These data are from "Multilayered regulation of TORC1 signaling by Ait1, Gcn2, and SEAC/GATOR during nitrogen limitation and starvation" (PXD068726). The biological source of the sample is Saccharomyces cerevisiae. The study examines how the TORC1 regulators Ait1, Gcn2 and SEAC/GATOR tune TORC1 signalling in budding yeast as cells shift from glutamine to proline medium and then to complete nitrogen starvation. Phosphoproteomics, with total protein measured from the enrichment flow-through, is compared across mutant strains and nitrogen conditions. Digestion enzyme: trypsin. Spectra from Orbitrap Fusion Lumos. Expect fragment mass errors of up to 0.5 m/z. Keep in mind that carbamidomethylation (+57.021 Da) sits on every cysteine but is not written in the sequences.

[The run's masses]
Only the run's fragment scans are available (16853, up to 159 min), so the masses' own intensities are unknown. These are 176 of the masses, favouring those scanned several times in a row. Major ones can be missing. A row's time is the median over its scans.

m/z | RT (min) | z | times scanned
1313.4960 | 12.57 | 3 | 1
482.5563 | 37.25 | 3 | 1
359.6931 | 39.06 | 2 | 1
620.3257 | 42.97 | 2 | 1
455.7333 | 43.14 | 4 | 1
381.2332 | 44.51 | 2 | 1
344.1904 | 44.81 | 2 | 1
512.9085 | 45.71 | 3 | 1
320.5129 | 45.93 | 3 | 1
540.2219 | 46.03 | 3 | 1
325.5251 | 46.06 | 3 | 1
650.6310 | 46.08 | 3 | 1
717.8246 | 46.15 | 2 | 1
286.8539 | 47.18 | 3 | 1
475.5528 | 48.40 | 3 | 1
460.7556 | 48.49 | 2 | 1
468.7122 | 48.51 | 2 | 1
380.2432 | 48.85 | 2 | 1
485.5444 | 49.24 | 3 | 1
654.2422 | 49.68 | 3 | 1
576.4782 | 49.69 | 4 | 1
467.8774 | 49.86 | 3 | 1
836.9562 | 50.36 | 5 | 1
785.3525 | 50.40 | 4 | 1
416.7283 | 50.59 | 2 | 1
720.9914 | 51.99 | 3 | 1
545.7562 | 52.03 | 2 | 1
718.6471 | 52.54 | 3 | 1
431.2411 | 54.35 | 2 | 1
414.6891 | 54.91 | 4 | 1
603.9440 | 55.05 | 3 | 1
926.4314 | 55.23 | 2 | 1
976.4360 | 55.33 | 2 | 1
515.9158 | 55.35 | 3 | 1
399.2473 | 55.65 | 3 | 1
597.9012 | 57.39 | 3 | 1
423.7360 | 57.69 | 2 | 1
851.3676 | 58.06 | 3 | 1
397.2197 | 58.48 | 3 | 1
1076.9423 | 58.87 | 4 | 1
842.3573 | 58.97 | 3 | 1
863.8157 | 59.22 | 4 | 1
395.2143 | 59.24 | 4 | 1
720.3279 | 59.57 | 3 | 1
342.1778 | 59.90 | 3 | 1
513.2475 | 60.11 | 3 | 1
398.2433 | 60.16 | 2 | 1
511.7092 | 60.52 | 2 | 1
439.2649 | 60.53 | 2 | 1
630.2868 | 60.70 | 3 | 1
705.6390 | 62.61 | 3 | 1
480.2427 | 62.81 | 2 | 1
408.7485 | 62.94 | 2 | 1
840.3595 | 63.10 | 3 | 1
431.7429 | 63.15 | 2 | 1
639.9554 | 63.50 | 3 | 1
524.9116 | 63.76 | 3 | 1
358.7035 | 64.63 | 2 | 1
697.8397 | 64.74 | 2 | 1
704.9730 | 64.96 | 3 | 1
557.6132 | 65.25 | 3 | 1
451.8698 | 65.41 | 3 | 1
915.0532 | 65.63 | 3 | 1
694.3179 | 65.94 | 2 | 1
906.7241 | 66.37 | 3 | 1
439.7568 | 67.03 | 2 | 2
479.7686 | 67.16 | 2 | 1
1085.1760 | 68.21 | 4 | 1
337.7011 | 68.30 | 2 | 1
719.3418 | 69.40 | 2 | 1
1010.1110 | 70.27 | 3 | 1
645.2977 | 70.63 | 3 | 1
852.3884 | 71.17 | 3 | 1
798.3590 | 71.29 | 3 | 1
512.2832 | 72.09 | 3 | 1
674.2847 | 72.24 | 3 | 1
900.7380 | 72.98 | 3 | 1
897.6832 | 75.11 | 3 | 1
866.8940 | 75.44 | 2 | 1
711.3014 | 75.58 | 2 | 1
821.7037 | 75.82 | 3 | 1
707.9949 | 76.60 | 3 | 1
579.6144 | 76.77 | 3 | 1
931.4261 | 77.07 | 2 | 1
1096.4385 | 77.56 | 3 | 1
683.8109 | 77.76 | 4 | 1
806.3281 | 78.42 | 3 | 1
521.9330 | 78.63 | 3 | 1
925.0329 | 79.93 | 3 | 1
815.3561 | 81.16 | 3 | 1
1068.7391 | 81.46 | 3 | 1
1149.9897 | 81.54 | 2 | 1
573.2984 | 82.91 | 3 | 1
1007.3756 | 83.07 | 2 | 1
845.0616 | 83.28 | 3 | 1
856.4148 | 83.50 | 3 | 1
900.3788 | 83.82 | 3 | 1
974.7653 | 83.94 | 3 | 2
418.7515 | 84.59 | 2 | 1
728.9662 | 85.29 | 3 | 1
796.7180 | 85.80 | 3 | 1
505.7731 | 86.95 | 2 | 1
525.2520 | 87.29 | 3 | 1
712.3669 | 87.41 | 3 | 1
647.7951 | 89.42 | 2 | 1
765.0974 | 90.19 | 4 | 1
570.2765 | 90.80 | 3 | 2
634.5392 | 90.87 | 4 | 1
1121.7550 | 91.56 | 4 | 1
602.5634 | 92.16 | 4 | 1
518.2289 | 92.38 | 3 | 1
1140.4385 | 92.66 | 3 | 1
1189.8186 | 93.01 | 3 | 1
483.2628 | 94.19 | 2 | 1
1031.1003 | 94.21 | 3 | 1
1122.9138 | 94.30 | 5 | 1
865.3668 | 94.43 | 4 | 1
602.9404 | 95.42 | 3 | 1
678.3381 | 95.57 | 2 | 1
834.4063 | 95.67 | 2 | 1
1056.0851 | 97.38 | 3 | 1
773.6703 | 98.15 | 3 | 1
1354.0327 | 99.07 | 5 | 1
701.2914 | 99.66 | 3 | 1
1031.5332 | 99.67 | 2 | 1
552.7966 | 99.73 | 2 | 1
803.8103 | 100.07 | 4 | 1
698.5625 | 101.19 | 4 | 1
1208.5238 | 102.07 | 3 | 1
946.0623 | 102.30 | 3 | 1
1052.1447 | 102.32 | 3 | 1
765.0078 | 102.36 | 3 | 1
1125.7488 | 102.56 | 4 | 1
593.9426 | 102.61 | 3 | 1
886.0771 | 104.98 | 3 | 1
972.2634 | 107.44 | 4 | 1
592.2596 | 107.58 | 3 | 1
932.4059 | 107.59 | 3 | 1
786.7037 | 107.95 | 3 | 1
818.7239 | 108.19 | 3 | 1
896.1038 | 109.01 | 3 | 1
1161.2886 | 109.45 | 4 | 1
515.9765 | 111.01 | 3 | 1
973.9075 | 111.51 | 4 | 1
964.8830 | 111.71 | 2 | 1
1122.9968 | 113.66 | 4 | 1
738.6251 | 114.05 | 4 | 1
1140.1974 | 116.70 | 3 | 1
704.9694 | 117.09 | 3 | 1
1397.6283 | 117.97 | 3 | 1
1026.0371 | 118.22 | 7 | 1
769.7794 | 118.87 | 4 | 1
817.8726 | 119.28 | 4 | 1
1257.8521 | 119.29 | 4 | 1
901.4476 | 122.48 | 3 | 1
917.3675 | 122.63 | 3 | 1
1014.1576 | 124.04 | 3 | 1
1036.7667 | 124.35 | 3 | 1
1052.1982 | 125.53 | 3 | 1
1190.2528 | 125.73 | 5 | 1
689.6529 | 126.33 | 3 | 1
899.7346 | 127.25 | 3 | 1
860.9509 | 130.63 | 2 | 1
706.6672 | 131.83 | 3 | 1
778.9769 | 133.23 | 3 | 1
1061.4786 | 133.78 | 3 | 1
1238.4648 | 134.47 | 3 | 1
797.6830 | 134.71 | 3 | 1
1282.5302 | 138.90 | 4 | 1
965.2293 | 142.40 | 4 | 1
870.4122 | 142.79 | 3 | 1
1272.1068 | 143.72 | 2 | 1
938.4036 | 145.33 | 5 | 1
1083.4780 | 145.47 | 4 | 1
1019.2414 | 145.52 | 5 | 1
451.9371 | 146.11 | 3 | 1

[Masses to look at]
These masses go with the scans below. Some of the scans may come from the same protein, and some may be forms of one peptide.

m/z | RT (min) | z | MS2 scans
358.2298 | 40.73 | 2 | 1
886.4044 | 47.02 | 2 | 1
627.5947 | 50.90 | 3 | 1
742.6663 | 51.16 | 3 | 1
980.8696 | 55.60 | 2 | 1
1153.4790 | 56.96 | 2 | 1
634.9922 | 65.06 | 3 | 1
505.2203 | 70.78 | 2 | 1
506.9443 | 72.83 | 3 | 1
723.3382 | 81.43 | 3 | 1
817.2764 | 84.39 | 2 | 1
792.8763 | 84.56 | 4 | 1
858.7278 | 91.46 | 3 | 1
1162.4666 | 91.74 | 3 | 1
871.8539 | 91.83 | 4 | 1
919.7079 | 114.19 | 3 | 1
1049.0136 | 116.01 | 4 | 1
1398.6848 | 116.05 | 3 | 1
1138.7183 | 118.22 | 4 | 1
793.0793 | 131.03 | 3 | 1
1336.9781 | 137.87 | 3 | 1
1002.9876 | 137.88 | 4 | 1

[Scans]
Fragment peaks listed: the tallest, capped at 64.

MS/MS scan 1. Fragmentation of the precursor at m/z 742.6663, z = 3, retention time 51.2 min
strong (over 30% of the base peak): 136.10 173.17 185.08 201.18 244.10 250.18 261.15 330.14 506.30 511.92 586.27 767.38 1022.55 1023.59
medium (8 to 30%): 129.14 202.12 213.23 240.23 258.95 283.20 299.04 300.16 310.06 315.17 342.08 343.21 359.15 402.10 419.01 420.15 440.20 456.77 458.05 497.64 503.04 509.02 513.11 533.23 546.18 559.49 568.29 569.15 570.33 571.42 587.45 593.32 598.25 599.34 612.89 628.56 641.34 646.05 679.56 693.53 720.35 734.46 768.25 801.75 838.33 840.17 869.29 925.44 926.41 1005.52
Sequence: AEETPASSNESTPSASSSSSANK
Confidence in the match: 99%
Other possibilities: nothing close
Source protein: Suppressor protein SRP40 (SRP40, P32583)
What each peak is: 129.14 y1-H2O, 173.17 a2, 201.18 b2, 261.15 y2, 315.17 y3-NH3, 330.14 b3, 506.30 y5, 511.92 y11++, 593.32 y6, 599.34 b6, 767.38 y8, 768.25 y8 isotope, 838.33 y9, 925.44 y10, 926.41 y10 isotope, 1022.55 y11, 1023.59 y11 isotope

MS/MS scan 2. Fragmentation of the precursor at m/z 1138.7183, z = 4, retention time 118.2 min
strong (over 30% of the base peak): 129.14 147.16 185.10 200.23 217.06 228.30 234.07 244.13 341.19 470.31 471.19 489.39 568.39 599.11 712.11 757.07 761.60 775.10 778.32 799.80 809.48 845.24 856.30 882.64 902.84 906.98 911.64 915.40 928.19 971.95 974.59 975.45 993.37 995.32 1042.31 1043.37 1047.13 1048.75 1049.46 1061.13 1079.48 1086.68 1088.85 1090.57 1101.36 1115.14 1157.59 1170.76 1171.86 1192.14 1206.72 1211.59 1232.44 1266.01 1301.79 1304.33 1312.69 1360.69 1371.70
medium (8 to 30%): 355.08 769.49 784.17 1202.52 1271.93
Sequence: NILNEIKEEDNIDEDEYEEEGEGEES(ph)DFDEYKDASDSK as its M+1 isotope
Confidence in the match: 45%
Other possibilities: NILNEIKEEDNIDEDEY(ph)EEEGEGEESDFDEYKDASDSK as its M+1 isotope (30%); NILNEIKEEDNIDEDEYEEEGEGEESDFDEYKDAS(ph)DSK as its M+1 isotope (10%)
Positional isomers that this scan does not fully resolve.
Source protein: PX domain-containing protein LEC1 (LEC1, Q06839)
What each peak is under the best match: 129.14 y1-H2O, 147.16 y1, 200.23 a2, 228.30 b2 or b4++, 234.07 y2, 341.19 b3, 1042.31 y9, 1157.59 y10, 1232.44 b20++, 1304.33 y11, 1312.69 b11

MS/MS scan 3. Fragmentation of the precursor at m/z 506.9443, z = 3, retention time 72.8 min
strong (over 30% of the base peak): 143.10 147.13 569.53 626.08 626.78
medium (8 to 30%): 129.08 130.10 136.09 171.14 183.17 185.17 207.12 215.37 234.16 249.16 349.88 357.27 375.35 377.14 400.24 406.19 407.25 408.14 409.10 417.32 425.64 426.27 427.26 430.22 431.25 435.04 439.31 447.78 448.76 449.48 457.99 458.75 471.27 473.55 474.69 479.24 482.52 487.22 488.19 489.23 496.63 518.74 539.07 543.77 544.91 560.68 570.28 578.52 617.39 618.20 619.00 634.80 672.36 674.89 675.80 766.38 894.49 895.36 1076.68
Sequence: AVITNRPGSVS(ph)PIK
Confidence in the match: 65%
Other possibilities: AVITNRPGS(ph)VSPIK (30%)
Positional isomers that this scan does not fully resolve.
Source protein: Exocyst complex component SEC3 (SEC3, P33332)
What each peak is under the best match: 129.08 y1-H2O, 143.10 a2, 147.13 y1, 171.14 b2, 357.27 y3, 426.27 y4-H3PO4, 569.53 y11-H3PO4++, 626.08 y12-H3PO4++, 674.89 y12++

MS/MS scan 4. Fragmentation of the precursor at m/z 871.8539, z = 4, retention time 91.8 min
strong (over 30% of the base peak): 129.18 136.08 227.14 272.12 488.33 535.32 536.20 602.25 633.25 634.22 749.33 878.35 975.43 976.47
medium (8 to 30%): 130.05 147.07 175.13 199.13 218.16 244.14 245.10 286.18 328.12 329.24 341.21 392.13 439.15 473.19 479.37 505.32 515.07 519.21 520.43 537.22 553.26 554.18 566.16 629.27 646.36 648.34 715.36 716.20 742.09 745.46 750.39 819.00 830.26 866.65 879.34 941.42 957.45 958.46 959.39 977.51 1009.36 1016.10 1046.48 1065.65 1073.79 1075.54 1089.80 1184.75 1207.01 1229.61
Sequence: GGKDDEIDEEDDS(ph)EEAKADFYAPETEGDEAK
Confidence in the match: 75%
Other possibilities: GGKDDEIDEEDDSEEAKADFY(ph)APETEGDEAK (10%)
Positional isomers that this scan does not fully resolve.
Source protein: ATP-dependent RNA helicase DRS1 (DRS1, P32892)
What each peak is under the best match: 129.18 y1-H2O, 136.08 imm Y, 147.07 y1, 218.16 y2, 473.19 b5, 488.33 y9++, 519.21 y5, 602.25 b6, 648.34 y6, 715.36 b7, 716.20 b7 isotope, 749.33 y7, 750.39 y7 isotope, 830.26 b8, 878.35 y8, 879.34 y8 isotope, 941.42 b9-H2O, 957.45 y9-H2O, 958.46 b18-H3PO4++ or y9-NH3, 959.39 b9, 975.43 y9, 976.47 y9 isotope, 1016.10 b19-H3PO4++, 1046.48 y10, 1089.80 b29+++ or b20-H3PO4++

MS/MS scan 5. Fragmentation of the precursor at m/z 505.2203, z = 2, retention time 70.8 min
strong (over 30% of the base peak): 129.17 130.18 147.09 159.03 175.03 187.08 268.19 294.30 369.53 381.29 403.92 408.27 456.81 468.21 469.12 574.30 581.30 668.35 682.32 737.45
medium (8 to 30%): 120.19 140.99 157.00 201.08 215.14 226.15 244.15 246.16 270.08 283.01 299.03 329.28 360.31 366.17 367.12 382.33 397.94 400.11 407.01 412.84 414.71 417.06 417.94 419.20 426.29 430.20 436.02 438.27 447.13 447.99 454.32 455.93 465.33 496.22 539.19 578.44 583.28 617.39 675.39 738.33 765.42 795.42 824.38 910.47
Sequence: SSS(ph)SISSFK
Confidence in the match: 85%
Other possibilities: SSSS(ph)ISSFK (5%)
Positional isomers that this scan does not fully resolve.
Source protein: Repressor of RNA polymerase III transcription MAF1 (MAF1, P41910)
What each peak is under the best match: 120.19 imm F, 129.17 y1-H2O, 147.09 y1 or a2, 157.00 b2-H2O, 175.03 b2, 244.15 b3-H3PO4, 294.30 y2, 381.29 y3, 412.84 y8-H3PO4++, 468.21 y4, 469.12 y4 isotope, 496.22 prec-H2O++, 581.30 y5, 668.35 y6, 737.45 y7-H3PO4, 738.33 y7-H3PO4 isotope, 824.38 y8-H3PO4

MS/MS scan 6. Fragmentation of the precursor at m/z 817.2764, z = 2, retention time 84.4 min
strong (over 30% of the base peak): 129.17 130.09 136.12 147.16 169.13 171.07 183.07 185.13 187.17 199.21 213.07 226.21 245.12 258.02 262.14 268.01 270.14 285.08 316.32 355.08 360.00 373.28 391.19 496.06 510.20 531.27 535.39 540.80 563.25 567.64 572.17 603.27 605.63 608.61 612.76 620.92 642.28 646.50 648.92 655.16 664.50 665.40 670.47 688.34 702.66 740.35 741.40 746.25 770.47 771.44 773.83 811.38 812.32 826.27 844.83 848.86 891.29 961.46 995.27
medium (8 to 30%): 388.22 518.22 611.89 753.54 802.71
Sequence: TNS(ph)GTS(ph)DFTGDEDK
Confidence in the match: 30%
Other possibilities: T(ph)NSGTS(ph)DFTGDEDK (30%); TNS(ph)GT(ph)SDFTGDEDK (15%); T(ph)NSGT(ph)SDFTGDEDK (10%)
Positional isomers that this scan does not fully resolve.
Source protein: Dilute domain-containing protein YPR089W (YPR089W, O13585)
What each peak is under the best match: 129.17 y1-H2O, 147.16 y1, 262.14 y2, 285.08 b3-H3PO4, 355.08 a3, 391.19 y3, 563.25 y5, 811.38 y7, 812.32 y7 isotope

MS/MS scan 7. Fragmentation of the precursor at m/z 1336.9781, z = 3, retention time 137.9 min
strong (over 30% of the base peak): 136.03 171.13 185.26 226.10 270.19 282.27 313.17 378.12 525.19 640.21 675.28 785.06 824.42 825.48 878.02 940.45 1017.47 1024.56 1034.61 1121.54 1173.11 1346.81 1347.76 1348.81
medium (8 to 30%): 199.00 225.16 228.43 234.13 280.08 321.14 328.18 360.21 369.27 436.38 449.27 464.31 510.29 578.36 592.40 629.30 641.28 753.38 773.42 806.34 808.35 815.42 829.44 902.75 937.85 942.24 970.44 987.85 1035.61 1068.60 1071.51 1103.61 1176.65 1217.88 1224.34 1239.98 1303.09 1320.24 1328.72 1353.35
Sequence: AVVIDDPPLRQT(ph)PEPFDEQSAYNPQSPIAIDFGSSK
Confidence in the match: 65%
Other possibilities: AVVIDDPPLRQTPEPFDEQS(ph)AYNPQSPIAIDFGSSK (20%); AVVIDDPPLRQTPEPFDEQSAYNPQS(ph)PIAIDFGSSK (5%)
Positional isomers that this scan does not fully resolve.
Source protein: Actin-related protein 5 (ARP5, P53946)
What each peak is under the best match: 136.03 imm Y, 171.13 b2, 234.13 y2, 270.19 b3, 321.14 y3, 360.21 y4-H2O, 378.12 y4, 525.19 y5, 640.21 y6, 641.28 y6 isotope, 753.38 y7, 824.42 y8, 825.48 y8 isotope, 1034.61 y10, 1035.61 y10 isotope, 1068.60 y20-H2O++ or y28+++, 1103.61 y11-H2O, 1121.54 y11, 1176.65 a11, 1328.72 y13-H2O, 1346.81 y13, 1347.76 y13 isotope

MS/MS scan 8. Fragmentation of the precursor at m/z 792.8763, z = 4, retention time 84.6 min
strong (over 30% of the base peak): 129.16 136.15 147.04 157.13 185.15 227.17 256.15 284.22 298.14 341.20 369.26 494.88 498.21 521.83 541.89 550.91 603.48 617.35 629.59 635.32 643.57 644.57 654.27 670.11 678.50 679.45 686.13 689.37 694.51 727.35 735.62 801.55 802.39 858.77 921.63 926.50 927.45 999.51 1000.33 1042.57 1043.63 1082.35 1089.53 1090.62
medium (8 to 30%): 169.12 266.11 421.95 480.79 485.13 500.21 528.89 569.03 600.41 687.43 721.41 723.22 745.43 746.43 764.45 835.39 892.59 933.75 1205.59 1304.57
Sequence: SPALIS(ph)HSKTQGS(ph)LPEASQYYQHTLHK
Confidence in the match: 20%
Other possibilities: SPALISHSKT(ph)QGS(ph)LPEASQYYQHTLHK (15%); SPALISHS(ph)KTQGS(ph)LPEASQYYQHTLHK (15%); SPALIS(ph)HS(ph)KTQGSLPEASQYYQHTLHK (10%)
Positional isomers that this scan does not fully resolve.
Source protein: Oxysterol-binding protein homolog 2 (OSH2, Q12451), if the peptide is right
What each peak is under the best match: 129.16 y1-H2O, 136.15 imm Y, 147.04 y1, 157.13 a2, 185.15 b2, 256.15 b3, 266.11 y2-H2O, 284.22 y2, 369.26 b4, 498.21 y4, 528.89 y13-H2O+++ or y13-NH3+++, 635.32 y5, 735.62 b14-H3PO4++, 745.43 y6-H2O, 801.55 y13++, 892.59 y15-H3PO4++, 926.50 y7, 927.45 y7 isotope, 1089.53 y8, 1090.62 y8 isotope, 1304.57 y10

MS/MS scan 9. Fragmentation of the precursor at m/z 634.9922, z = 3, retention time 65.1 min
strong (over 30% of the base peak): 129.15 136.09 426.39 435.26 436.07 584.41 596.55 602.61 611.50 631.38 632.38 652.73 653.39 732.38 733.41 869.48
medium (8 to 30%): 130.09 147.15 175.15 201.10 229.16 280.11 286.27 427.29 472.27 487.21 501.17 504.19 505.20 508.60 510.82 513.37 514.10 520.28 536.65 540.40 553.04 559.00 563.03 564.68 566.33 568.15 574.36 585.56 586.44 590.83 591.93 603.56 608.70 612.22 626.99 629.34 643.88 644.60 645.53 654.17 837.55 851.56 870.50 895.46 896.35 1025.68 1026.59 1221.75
Sequence: LDGSKT(ph)PVGVHTGSALQR
Confidence in the match: 85%
Other possibilities: LDGS(ph)KTPVGVHTGSALQR (10%)
Positional isomers that this scan does not fully resolve.
Source protein: Oxysterol-binding protein homolog 2 (OSH2, Q12451)
What each peak is under the best match: 175.15 y1, 201.10 a2, 229.16 b2, 286.27 b3 or y2-NH3, 435.26 y8++, 487.21 y4, 501.17 b5, 513.37 y10++, 559.00 y16+++, 563.03 y11++, 574.36 y5, 584.41 b6-H3PO4, 602.61 prec-H3PO4+++, 611.50 y12++, 629.34 prec-H2O+++, 631.38 y6, 632.38 y6 isotope, 732.38 y7, 733.41 y7 isotope, 869.48 y8, 870.50 y8 isotope, 895.46 y17++, 1025.68 y10, 1026.59 y10 isotope, 1221.75 y12

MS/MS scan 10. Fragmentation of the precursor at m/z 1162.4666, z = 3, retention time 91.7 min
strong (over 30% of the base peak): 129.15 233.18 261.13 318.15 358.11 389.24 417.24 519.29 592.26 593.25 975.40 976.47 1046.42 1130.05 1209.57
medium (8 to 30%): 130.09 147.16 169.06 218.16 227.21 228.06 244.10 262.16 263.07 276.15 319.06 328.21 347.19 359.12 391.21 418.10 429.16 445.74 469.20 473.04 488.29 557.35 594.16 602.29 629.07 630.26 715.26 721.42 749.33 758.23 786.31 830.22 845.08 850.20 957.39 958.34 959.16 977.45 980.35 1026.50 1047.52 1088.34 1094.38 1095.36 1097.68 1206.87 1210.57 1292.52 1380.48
Sequence: GGKDDEIDEEDDS(ph)EEAKADFYAPETEGDEAK as its M+1 isotope
Confidence in the match: 95%
Other possibilities: nothing close
Source protein: ATP-dependent RNA helicase DRS1 (DRS1, P32892)
What each peak is: 129.15 y1-H2O, 147.16 y1, 218.16 y2, 347.19 y3, 358.11 b4, 473.04 b5, 488.29 y9++, 519.29 y5, 602.29 b6 or b11++, 630.26 y6-H2O, 715.26 b7, 749.33 y7, 830.22 b8, 957.39 y9-H2O, 959.16 b9, 975.40 y9, 976.47 y9 isotope, 1046.42 y10, 1047.52 y10 isotope, 1088.34 b10, 1209.57 y11, 1210.57 y11 isotope

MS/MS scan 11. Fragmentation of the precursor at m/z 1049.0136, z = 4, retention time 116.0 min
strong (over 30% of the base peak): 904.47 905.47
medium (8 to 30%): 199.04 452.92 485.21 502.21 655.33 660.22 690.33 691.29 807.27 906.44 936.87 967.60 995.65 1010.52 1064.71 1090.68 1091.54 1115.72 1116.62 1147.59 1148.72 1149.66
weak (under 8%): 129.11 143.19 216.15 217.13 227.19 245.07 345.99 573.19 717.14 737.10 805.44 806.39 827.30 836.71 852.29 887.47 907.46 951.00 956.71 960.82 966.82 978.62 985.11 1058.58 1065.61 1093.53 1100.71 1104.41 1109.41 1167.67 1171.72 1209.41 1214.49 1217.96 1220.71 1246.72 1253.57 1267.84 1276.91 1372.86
Sequence: AVITNRPGSVS(ph)PIKS(ph)PTSNFTTNTTQSVGSVPFSAPTER
Confidence in the match: 40%
Other possibilities: AVITNRPGSVSPIKS(ph)PTS(ph)NFTTNTTQSVGSVPFSAPTER (10%); AVITNRPGSVS(ph)PIKSPTS(ph)NFTTNTTQSVGSVPFSAPTER (5%); AVITNRPGSVSPIKS(ph)PT(ph)SNFTTNTTQSVGSVPFSAPTER (5%)
Positional isomers that this scan does not fully resolve.
Source protein: Exocyst complex component SEC3 (SEC3, P33332), if the peptide is right
What each peak is under the best match: 143.19 a2, 452.92 y8++, 485.21 y4-NH3, 502.21 y4, 573.19 y5, 655.33 b6, 660.22 y6, 807.27 y7, 887.47 y8-NH3, 904.47 y8, 905.47 y8 isotope, 967.60 a10, 985.11 b19-H3PO4++, 995.65 b10, 1058.58 b20-H3PO4++, 1090.68 y10, 1091.54 y10 isotope, 1109.41 b21-H3PO4++, 1147.59 y11, 1148.72 y11 isotope, 1246.72 y12, 1372.86 b13

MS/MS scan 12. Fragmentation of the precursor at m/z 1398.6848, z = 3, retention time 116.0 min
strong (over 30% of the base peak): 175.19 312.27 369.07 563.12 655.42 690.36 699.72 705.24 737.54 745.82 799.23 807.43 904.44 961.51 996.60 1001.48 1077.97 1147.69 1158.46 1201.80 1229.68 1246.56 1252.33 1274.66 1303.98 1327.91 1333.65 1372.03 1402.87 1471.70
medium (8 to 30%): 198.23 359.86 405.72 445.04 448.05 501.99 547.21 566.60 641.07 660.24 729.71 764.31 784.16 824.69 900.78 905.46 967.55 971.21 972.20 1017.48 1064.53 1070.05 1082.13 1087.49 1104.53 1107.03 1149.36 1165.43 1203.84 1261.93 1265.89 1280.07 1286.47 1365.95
Sequence: AVITNRPGSVS(ph)PIKS(ph)PTSNFTTNTTQSVGSVPFSAPTER as its M+1 isotope
Confidence in the match: 35%
Other possibilities: AVITNRPGSVS(ph)PIKSPTS(ph)NFTTNTTQSVGSVPFSAPTER as its M+1 isotope (10%); AVITNRPGS(ph)VSPIKS(ph)PTSNFTTNTTQSVGSVPFSAPTER as its M+1 isotope (5%); AVITNRPGSVS(ph)PIKSPT(ph)SNFTTNTTQSVGSVPFSAPTER as its M+1 isotope (5%)
Positional isomers that this scan does not fully resolve.
Source protein: Exocyst complex component SEC3 (SEC3, P33332), if the peptide is right
What each peak is under the best match: 175.19 y1, 405.72 b8++, 655.42 b6, 660.24 y6, 807.43 y7, 904.44 y8, 905.46 y8 isotope, 967.55 a10, 1147.69 y11, 1158.46 b21++, 1229.68 y12-NH3, 1246.56 y12, 1265.89 b23++, 1274.66 b13-H3PO4, 1303.98 y36+++, 1333.65 y13, 1365.95 prec-H3PO4+++, 1402.87 b14-H3PO4

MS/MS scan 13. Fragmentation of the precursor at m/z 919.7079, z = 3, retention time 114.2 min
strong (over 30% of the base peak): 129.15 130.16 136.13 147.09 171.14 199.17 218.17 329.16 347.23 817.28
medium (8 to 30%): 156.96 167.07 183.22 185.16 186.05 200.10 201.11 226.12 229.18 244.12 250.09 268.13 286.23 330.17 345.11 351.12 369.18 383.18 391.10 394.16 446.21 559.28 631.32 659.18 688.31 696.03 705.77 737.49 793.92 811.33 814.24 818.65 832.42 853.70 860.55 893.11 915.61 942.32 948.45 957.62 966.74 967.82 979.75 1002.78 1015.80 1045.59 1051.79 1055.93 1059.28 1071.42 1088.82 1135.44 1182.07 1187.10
Sequence: TPSTNEFYDDVES(ph)HGT(ph)EELVEAK
Confidence in the match: 85%
Other possibilities: nothing close
Source protein: Purine-cytosine permease FCY21 (FCY21, P40039)
What each peak is: 129.15 y1-H2O, 136.13 imm Y, 147.09 y1, 171.14 a2, 199.17 b2, 218.17 y2, 268.13 b3-H2O, 286.23 b3, 347.23 y3, 369.18 b4-H2O, 446.21 y4, 559.28 y5, 631.32 y11-H3PO4++, 688.31 y6, 696.03 y12-H3PO4++, 817.28 y7, 860.55 y15-H3PO4++

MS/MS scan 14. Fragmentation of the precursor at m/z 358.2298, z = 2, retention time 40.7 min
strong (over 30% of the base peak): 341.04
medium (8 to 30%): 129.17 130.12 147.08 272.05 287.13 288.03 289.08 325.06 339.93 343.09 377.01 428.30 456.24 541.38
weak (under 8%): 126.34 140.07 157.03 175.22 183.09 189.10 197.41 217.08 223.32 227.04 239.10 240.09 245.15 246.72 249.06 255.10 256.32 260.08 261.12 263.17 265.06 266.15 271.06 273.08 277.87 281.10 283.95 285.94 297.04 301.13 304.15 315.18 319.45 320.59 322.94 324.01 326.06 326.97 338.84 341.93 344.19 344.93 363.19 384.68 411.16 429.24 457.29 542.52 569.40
Sequence: unidentified

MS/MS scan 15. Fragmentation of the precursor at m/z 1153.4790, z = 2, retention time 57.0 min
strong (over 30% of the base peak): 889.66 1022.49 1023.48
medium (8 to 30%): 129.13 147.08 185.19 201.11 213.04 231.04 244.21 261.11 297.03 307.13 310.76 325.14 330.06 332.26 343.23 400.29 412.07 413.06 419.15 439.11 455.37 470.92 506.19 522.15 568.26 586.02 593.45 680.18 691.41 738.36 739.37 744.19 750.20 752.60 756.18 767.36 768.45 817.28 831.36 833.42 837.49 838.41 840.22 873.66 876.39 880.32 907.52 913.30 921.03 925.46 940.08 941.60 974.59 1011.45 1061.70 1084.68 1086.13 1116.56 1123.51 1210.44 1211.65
Compared with scan 1, this peptide measures about 79.97 Da heavier. Recurring here: that scan's b2, b3, y2, y5, y8, y9, y10 and y11.
Sequence: AEET(ph)PASSNESTPSASSSSSANK
Confidence in the match: 65%
Other possibilities: AEETPASS(ph)NESTPSASSSSSANK (15%); AEETPAS(ph)SNESTPSASSSSSANK (15%)
Positional isomers that this scan does not fully resolve.
Source protein: Suppressor protein SRP40 (SRP40, P32583)
What each peak is under the best match: 129.13 y1-H2O, 147.08 y1, 201.11 b2, 261.11 y2, 330.06 b3, 332.26 y3, 419.15 y4, 506.19 y5, 680.18 y7, 767.36 y8, 838.41 y9, 889.66 y19-H2O++, 925.46 y10, 940.08 y20-H3PO4++, 1022.49 y11, 1023.48 y11 isotope, 1123.51 y12, 1210.44 y13

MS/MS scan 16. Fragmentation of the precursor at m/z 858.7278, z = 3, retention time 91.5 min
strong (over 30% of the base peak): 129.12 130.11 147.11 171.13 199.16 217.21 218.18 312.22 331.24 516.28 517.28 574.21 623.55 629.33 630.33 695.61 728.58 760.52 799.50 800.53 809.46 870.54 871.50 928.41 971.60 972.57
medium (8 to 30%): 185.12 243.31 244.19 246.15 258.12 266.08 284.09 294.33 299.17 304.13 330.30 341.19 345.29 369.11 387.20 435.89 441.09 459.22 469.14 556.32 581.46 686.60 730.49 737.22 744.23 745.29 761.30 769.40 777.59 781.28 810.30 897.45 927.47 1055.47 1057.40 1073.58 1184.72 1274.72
Sequence: ESLENDKEQESDTTAS(ph)TLGQIAK
Confidence in the match: 80%
Other possibilities: ESLENDKEQESDTTAST(ph)LGQIAK (15%)
Positional isomers that this scan does not fully resolve.
Source protein: Oxysterol-binding protein homolog 2 (OSH2, Q12451)
What each peak is under the best match: 129.12 y1-H2O, 147.11 y1, 217.21 b2, 218.18 y2, 330.30 b3, 331.24 y3, 435.89 y9-H3PO4++, 459.22 b4 or y4, 516.28 y5, 517.28 y5 isotope, 556.32 b5-NH3, 629.33 y6, 730.49 y7, 799.50 y8-H3PO4, 800.53 y8-H3PO4 isotope, 870.54 y9-H3PO4, 871.50 y9-H3PO4 isotope, 897.45 y8, 927.47 b8-H2O, 928.41 b8-NH3, 971.60 y10-H3PO4, 972.57 y10-H3PO4 isotope, 1055.47 b9-H2O, 1073.58 b20-H3PO4++ or b9, 1274.72 y13-H3PO4

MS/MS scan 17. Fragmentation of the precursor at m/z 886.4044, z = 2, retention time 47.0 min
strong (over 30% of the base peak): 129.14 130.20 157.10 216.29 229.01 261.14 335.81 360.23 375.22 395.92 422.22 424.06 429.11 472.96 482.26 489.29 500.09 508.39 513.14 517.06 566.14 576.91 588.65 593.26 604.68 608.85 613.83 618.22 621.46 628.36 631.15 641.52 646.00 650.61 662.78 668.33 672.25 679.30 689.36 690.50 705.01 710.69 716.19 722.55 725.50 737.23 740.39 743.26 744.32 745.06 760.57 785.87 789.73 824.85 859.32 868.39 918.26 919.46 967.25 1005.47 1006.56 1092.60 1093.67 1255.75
Sequence: SSNNNYSSGTATNNVNK
Confidence in the match: 99%
Other possibilities: nothing close
Source protein: Repressor of RNA polymerase III transcription MAF1 (MAF1, P41910)
What each peak is: 129.14 y1-H2O, 157.10 b2-H2O, 261.14 y2 or a3, 360.23 y3, 517.06 b5, 628.36 y12++, 689.36 y6, 690.50 y6 isotope, 760.57 y7, 918.26 y9, 1005.47 y10, 1092.60 y11, 1255.75 y12

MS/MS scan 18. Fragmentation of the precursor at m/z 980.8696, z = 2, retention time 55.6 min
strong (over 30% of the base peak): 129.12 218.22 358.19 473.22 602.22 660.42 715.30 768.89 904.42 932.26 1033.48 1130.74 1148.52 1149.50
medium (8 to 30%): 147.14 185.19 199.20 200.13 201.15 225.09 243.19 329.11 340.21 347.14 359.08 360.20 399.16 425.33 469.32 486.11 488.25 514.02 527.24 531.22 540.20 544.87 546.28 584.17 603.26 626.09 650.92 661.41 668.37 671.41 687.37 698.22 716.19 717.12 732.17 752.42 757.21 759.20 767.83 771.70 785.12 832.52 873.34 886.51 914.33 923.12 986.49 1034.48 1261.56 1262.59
Sequence: GGKDDEIDEEDDS(ph)EEAK
Confidence in the match: 99%
Other possibilities: nothing close
Source protein: ATP-dependent RNA helicase DRS1 (DRS1, P32892)
What each peak is: 129.12 y1-H2O, 147.14 y1, 218.22 y2, 225.09 b3-H2O, 243.19 b3, 340.21 b4-H2O, 347.14 y3, 358.19 b4, 359.08 b4 isotope, 473.22 b5, 544.87 b10++, 584.17 b6-H2O, 602.22 b6, 603.26 b6 isotope, 687.37 a7, 698.22 b7-NH3, 715.30 b7, 873.34 y7, 904.42 y8-H3PO4, 932.26 prec-H3PO4++, 1033.48 y9-H3PO4, 1034.48 y9-H3PO4 isotope, 1148.52 y10-H3PO4, 1149.50 y10-H3PO4 isotope, 1261.56 y11-H3PO4

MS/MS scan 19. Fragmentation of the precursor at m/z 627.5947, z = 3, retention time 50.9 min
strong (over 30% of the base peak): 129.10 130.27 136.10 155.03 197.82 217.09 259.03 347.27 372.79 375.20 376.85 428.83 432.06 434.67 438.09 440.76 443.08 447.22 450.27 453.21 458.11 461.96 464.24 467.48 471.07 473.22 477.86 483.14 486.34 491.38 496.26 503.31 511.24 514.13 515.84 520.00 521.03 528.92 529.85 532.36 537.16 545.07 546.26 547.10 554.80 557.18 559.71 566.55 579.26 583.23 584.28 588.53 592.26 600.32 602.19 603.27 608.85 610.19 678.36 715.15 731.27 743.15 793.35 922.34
Relative to scan 18, this peptide measures about 79.96 Da lighter. Recurring here: that scan's b5, b10++ and y3. Shifted by that mass: scan 18's y7 to 793.35.
Sequence: GGKDDEIDEEDDSEEAK
Confidence in the match: 80%
Other possibilities: nothing close
Source protein: ATP-dependent RNA helicase DRS1 (DRS1, P32892), if the peptide is right
What each peak is: 347.27 y3, 461.96 y8++, 473.22 b5, 545.07 b10++, 602.19 b6 or b11++, 678.36 y6, 793.35 y7, 922.34 y8

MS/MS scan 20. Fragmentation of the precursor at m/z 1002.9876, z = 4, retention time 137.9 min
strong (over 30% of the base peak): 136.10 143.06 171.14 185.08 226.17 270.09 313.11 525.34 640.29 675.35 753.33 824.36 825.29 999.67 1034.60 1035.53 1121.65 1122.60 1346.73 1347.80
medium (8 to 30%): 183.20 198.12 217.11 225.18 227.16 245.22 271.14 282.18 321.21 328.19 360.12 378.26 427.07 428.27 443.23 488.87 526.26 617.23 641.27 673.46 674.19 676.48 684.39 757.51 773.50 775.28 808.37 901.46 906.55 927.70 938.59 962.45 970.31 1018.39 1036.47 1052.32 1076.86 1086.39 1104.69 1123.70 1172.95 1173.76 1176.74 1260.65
Sequence: AVVIDDPPLRQT(ph)PEPFDEQSAYNPQSPIAIDFGSSK
Confidence in the match: 70%
Other possibilities: AVVIDDPPLRQTPEPFDEQS(ph)AYNPQSPIAIDFGSSK (10%); AVVIDDPPLRQTPEPFDEQSAY(ph)NPQSPIAIDFGSSK (5%)
Positional isomers that this scan does not fully resolve.
Source protein: Actin-related protein 5 (ARP5, P53946)
What each peak is under the best match: 136.10 imm Y, 143.06 a2, 171.14 b2, 217.11 y2-NH3, 270.09 b3, 321.21 y3, 360.12 y4-H2O, 378.26 y4, 525.34 y5, 640.29 y6, 641.27 y6 isotope, 753.33 y7, 757.51 b14-H3PO4++, 824.36 y8, 1034.60 y10, 1035.53 y10 isotope, 1121.65 y11, 1122.60 y11 isotope, 1176.74 a11, 1346.73 y13, 1347.80 y13 isotope

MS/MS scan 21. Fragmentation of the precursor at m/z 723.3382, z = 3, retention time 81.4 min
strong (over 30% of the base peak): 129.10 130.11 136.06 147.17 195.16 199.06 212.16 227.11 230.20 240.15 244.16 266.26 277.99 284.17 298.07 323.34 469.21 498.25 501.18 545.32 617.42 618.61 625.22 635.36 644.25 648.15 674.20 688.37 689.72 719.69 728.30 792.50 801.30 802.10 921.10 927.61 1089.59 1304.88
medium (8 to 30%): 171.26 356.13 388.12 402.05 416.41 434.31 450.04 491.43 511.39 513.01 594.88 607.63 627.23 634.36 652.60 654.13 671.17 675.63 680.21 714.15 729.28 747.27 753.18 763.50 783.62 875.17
Sequence: TQGS(ph)LPEASQYYQHTLHK
Confidence in the match: 90%
Other possibilities: T(ph)QGSLPEASQYYQHTLHK (10%)
Positional isomers that this scan does not fully resolve.
Source protein: Oxysterol-binding protein homolog 2 (OSH2, Q12451)
What each peak is under the best match: 129.10 y1-H2O, 136.06 imm Y, 147.17 y1, 212.16 b2-H2O, 230.20 b2, 266.26 y2-H2O, 284.17 y2, 356.13 b4-H3PO4, 469.21 b5-H3PO4, 491.43 b10-H3PO4++, 498.25 y4, 545.32 y8++, 635.36 y5, 688.37 y11++, 689.72 y17+++, 753.18 y12++, 763.50 y6, 801.30 y13++, 921.10 y16-H3PO4++, 1089.59 y8

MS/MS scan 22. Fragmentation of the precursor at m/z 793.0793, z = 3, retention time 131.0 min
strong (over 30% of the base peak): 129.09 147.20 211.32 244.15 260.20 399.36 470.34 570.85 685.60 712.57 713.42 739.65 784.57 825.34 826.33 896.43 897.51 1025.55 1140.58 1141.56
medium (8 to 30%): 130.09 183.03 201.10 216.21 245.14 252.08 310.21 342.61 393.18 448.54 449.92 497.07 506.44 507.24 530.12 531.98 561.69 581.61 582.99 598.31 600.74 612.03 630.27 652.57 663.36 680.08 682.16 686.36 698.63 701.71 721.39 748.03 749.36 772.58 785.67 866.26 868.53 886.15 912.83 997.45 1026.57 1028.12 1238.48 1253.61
Sequence: (ac)-SREDLS(ph)IAEDLNQVSKPLLK
Confidence in the match: 70%
Other possibilities: (ac)-S(ph)REDLSIAEDLNQVSKPLLK (25%)
Positional isomers that this scan does not fully resolve.
Source protein: Oxysterol-binding protein homolog 2 (OSH2, Q12451)
What each peak is under the best match: 129.09 y1-H2O, 147.20 y1, 260.20 y2, 470.34 y4, 530.12 b4, 570.85 y10++ or b10-H3PO4++, 685.60 y6, 784.57 y7, 785.67 y7 isotope, 896.43 b8-H3PO4, 897.51 b8-H3PO4 isotope, 1025.55 b9-H3PO4, 1140.58 b10-H3PO4, 1141.56 b10-H3PO4 isotope, 1238.48 b10, 1253.61 b11-H3PO4

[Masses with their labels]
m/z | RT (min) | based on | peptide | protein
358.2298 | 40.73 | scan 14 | unlabelled | -
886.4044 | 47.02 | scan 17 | SSNNNYSSGTATNNVNK | MAF1
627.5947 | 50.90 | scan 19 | GGKDDEIDEEDDSEEAK (uncertain) | DRS1, if the peptide is right
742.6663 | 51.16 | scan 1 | AEETPASSNESTPSASSSSSANK | SRP40
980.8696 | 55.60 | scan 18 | GGKDDEIDEEDDS(ph)EEAK | DRS1
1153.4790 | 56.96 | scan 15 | AEET(ph)PASSNESTPSASSSSSANK (site uncertain) | SRP40
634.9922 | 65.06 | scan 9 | LDGSKT(ph)PVGVHTGSALQR (site uncertain) | OSH2
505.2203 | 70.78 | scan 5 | SSS(ph)SISSFK (site uncertain) | MAF1
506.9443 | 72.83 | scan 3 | AVITNRPGSVS(ph)PIK (site uncertain) | SEC3
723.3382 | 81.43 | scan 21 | TQGS(ph)LPEASQYYQHTLHK (site uncertain) | OSH2
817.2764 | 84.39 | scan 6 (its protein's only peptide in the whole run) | TNS(ph)GTS(ph)DFTGDEDK (site uncertain) | YPR089W (rests on one peptide)
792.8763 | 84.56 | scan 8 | SPALIS(ph)HSKTQGS(ph)LPEASQYYQHTLHK (only a guess) | OSH2, if the peptide is right
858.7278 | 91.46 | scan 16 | ESLENDKEQESDTTAS(ph)TLGQIAK (site uncertain) | OSH2
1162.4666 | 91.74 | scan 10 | GGKDDEIDEEDDS(ph)EEAKADFYAPETEGDEAK as its M+1 isotope | DRS1
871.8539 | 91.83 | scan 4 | GGKDDEIDEEDDS(ph)EEAKADFYAPETEGDEAK (site uncertain) | DRS1
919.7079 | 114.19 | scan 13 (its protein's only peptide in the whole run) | TPSTNEFYDDVES(ph)HGT(ph)EELVEAK | FCY21 (rests on one peptide)
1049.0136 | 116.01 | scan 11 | AVITNRPGSVS(ph)PIKS(ph)PTSNFTTNTTQSVGSVPFSAPTER (only a guess) | SEC3, if the peptide is right
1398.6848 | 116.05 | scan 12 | AVITNRPGSVS(ph)PIKS(ph)PTSNFTTNTTQSVGSVPFSAPTER as its M+1 isotope (only a guess) | SEC3, if the peptide is right
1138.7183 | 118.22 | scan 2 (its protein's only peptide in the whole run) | NILNEIKEEDNIDEDEYEEEGEGEES(ph)DFDEYKDASDSK as its M+1 isotope (site uncertain) | LEC1 (rests on one peptide)
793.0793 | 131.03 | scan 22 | (ac)-SREDLS(ph)IAEDLNQVSKPLLK (site uncertain) | OSH2
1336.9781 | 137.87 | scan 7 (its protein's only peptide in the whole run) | AVVIDDPPLRQT(ph)PEPFDEQSAYNPQSPIAIDFGSSK (site uncertain) | ARP5 (rests on one peptide)
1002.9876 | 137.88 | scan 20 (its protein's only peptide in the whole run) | AVVIDDPPLRQT(ph)PEPFDEQSAYNPQSPIAIDFGSSK (site uncertain) | ARP5 (rests on one peptide)

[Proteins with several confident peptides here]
- Scans 4, 10 and 18: 2 peptides of ATP-dependent RNA helicase DRS1 (DRS1, P32892). These scans cover residues 196-226 of its 752 residues. Scan 19 may belong here too.
- Scans 5 and 17: 2 peptides of Repressor of RNA polymerase III transcription MAF1 (MAF1, P41910). These scans cover residues 177-185 and 189-205 of its 395 residues.
- Scans 9, 16, 21 and 22: 4 peptides of Oxysterol-binding protein homolog 2 (OSH2, Q12451). These scans cover residues 2-21, 419-436, 483-500 and 707-729 of its 1283 residues. Scan 8 may belong here too.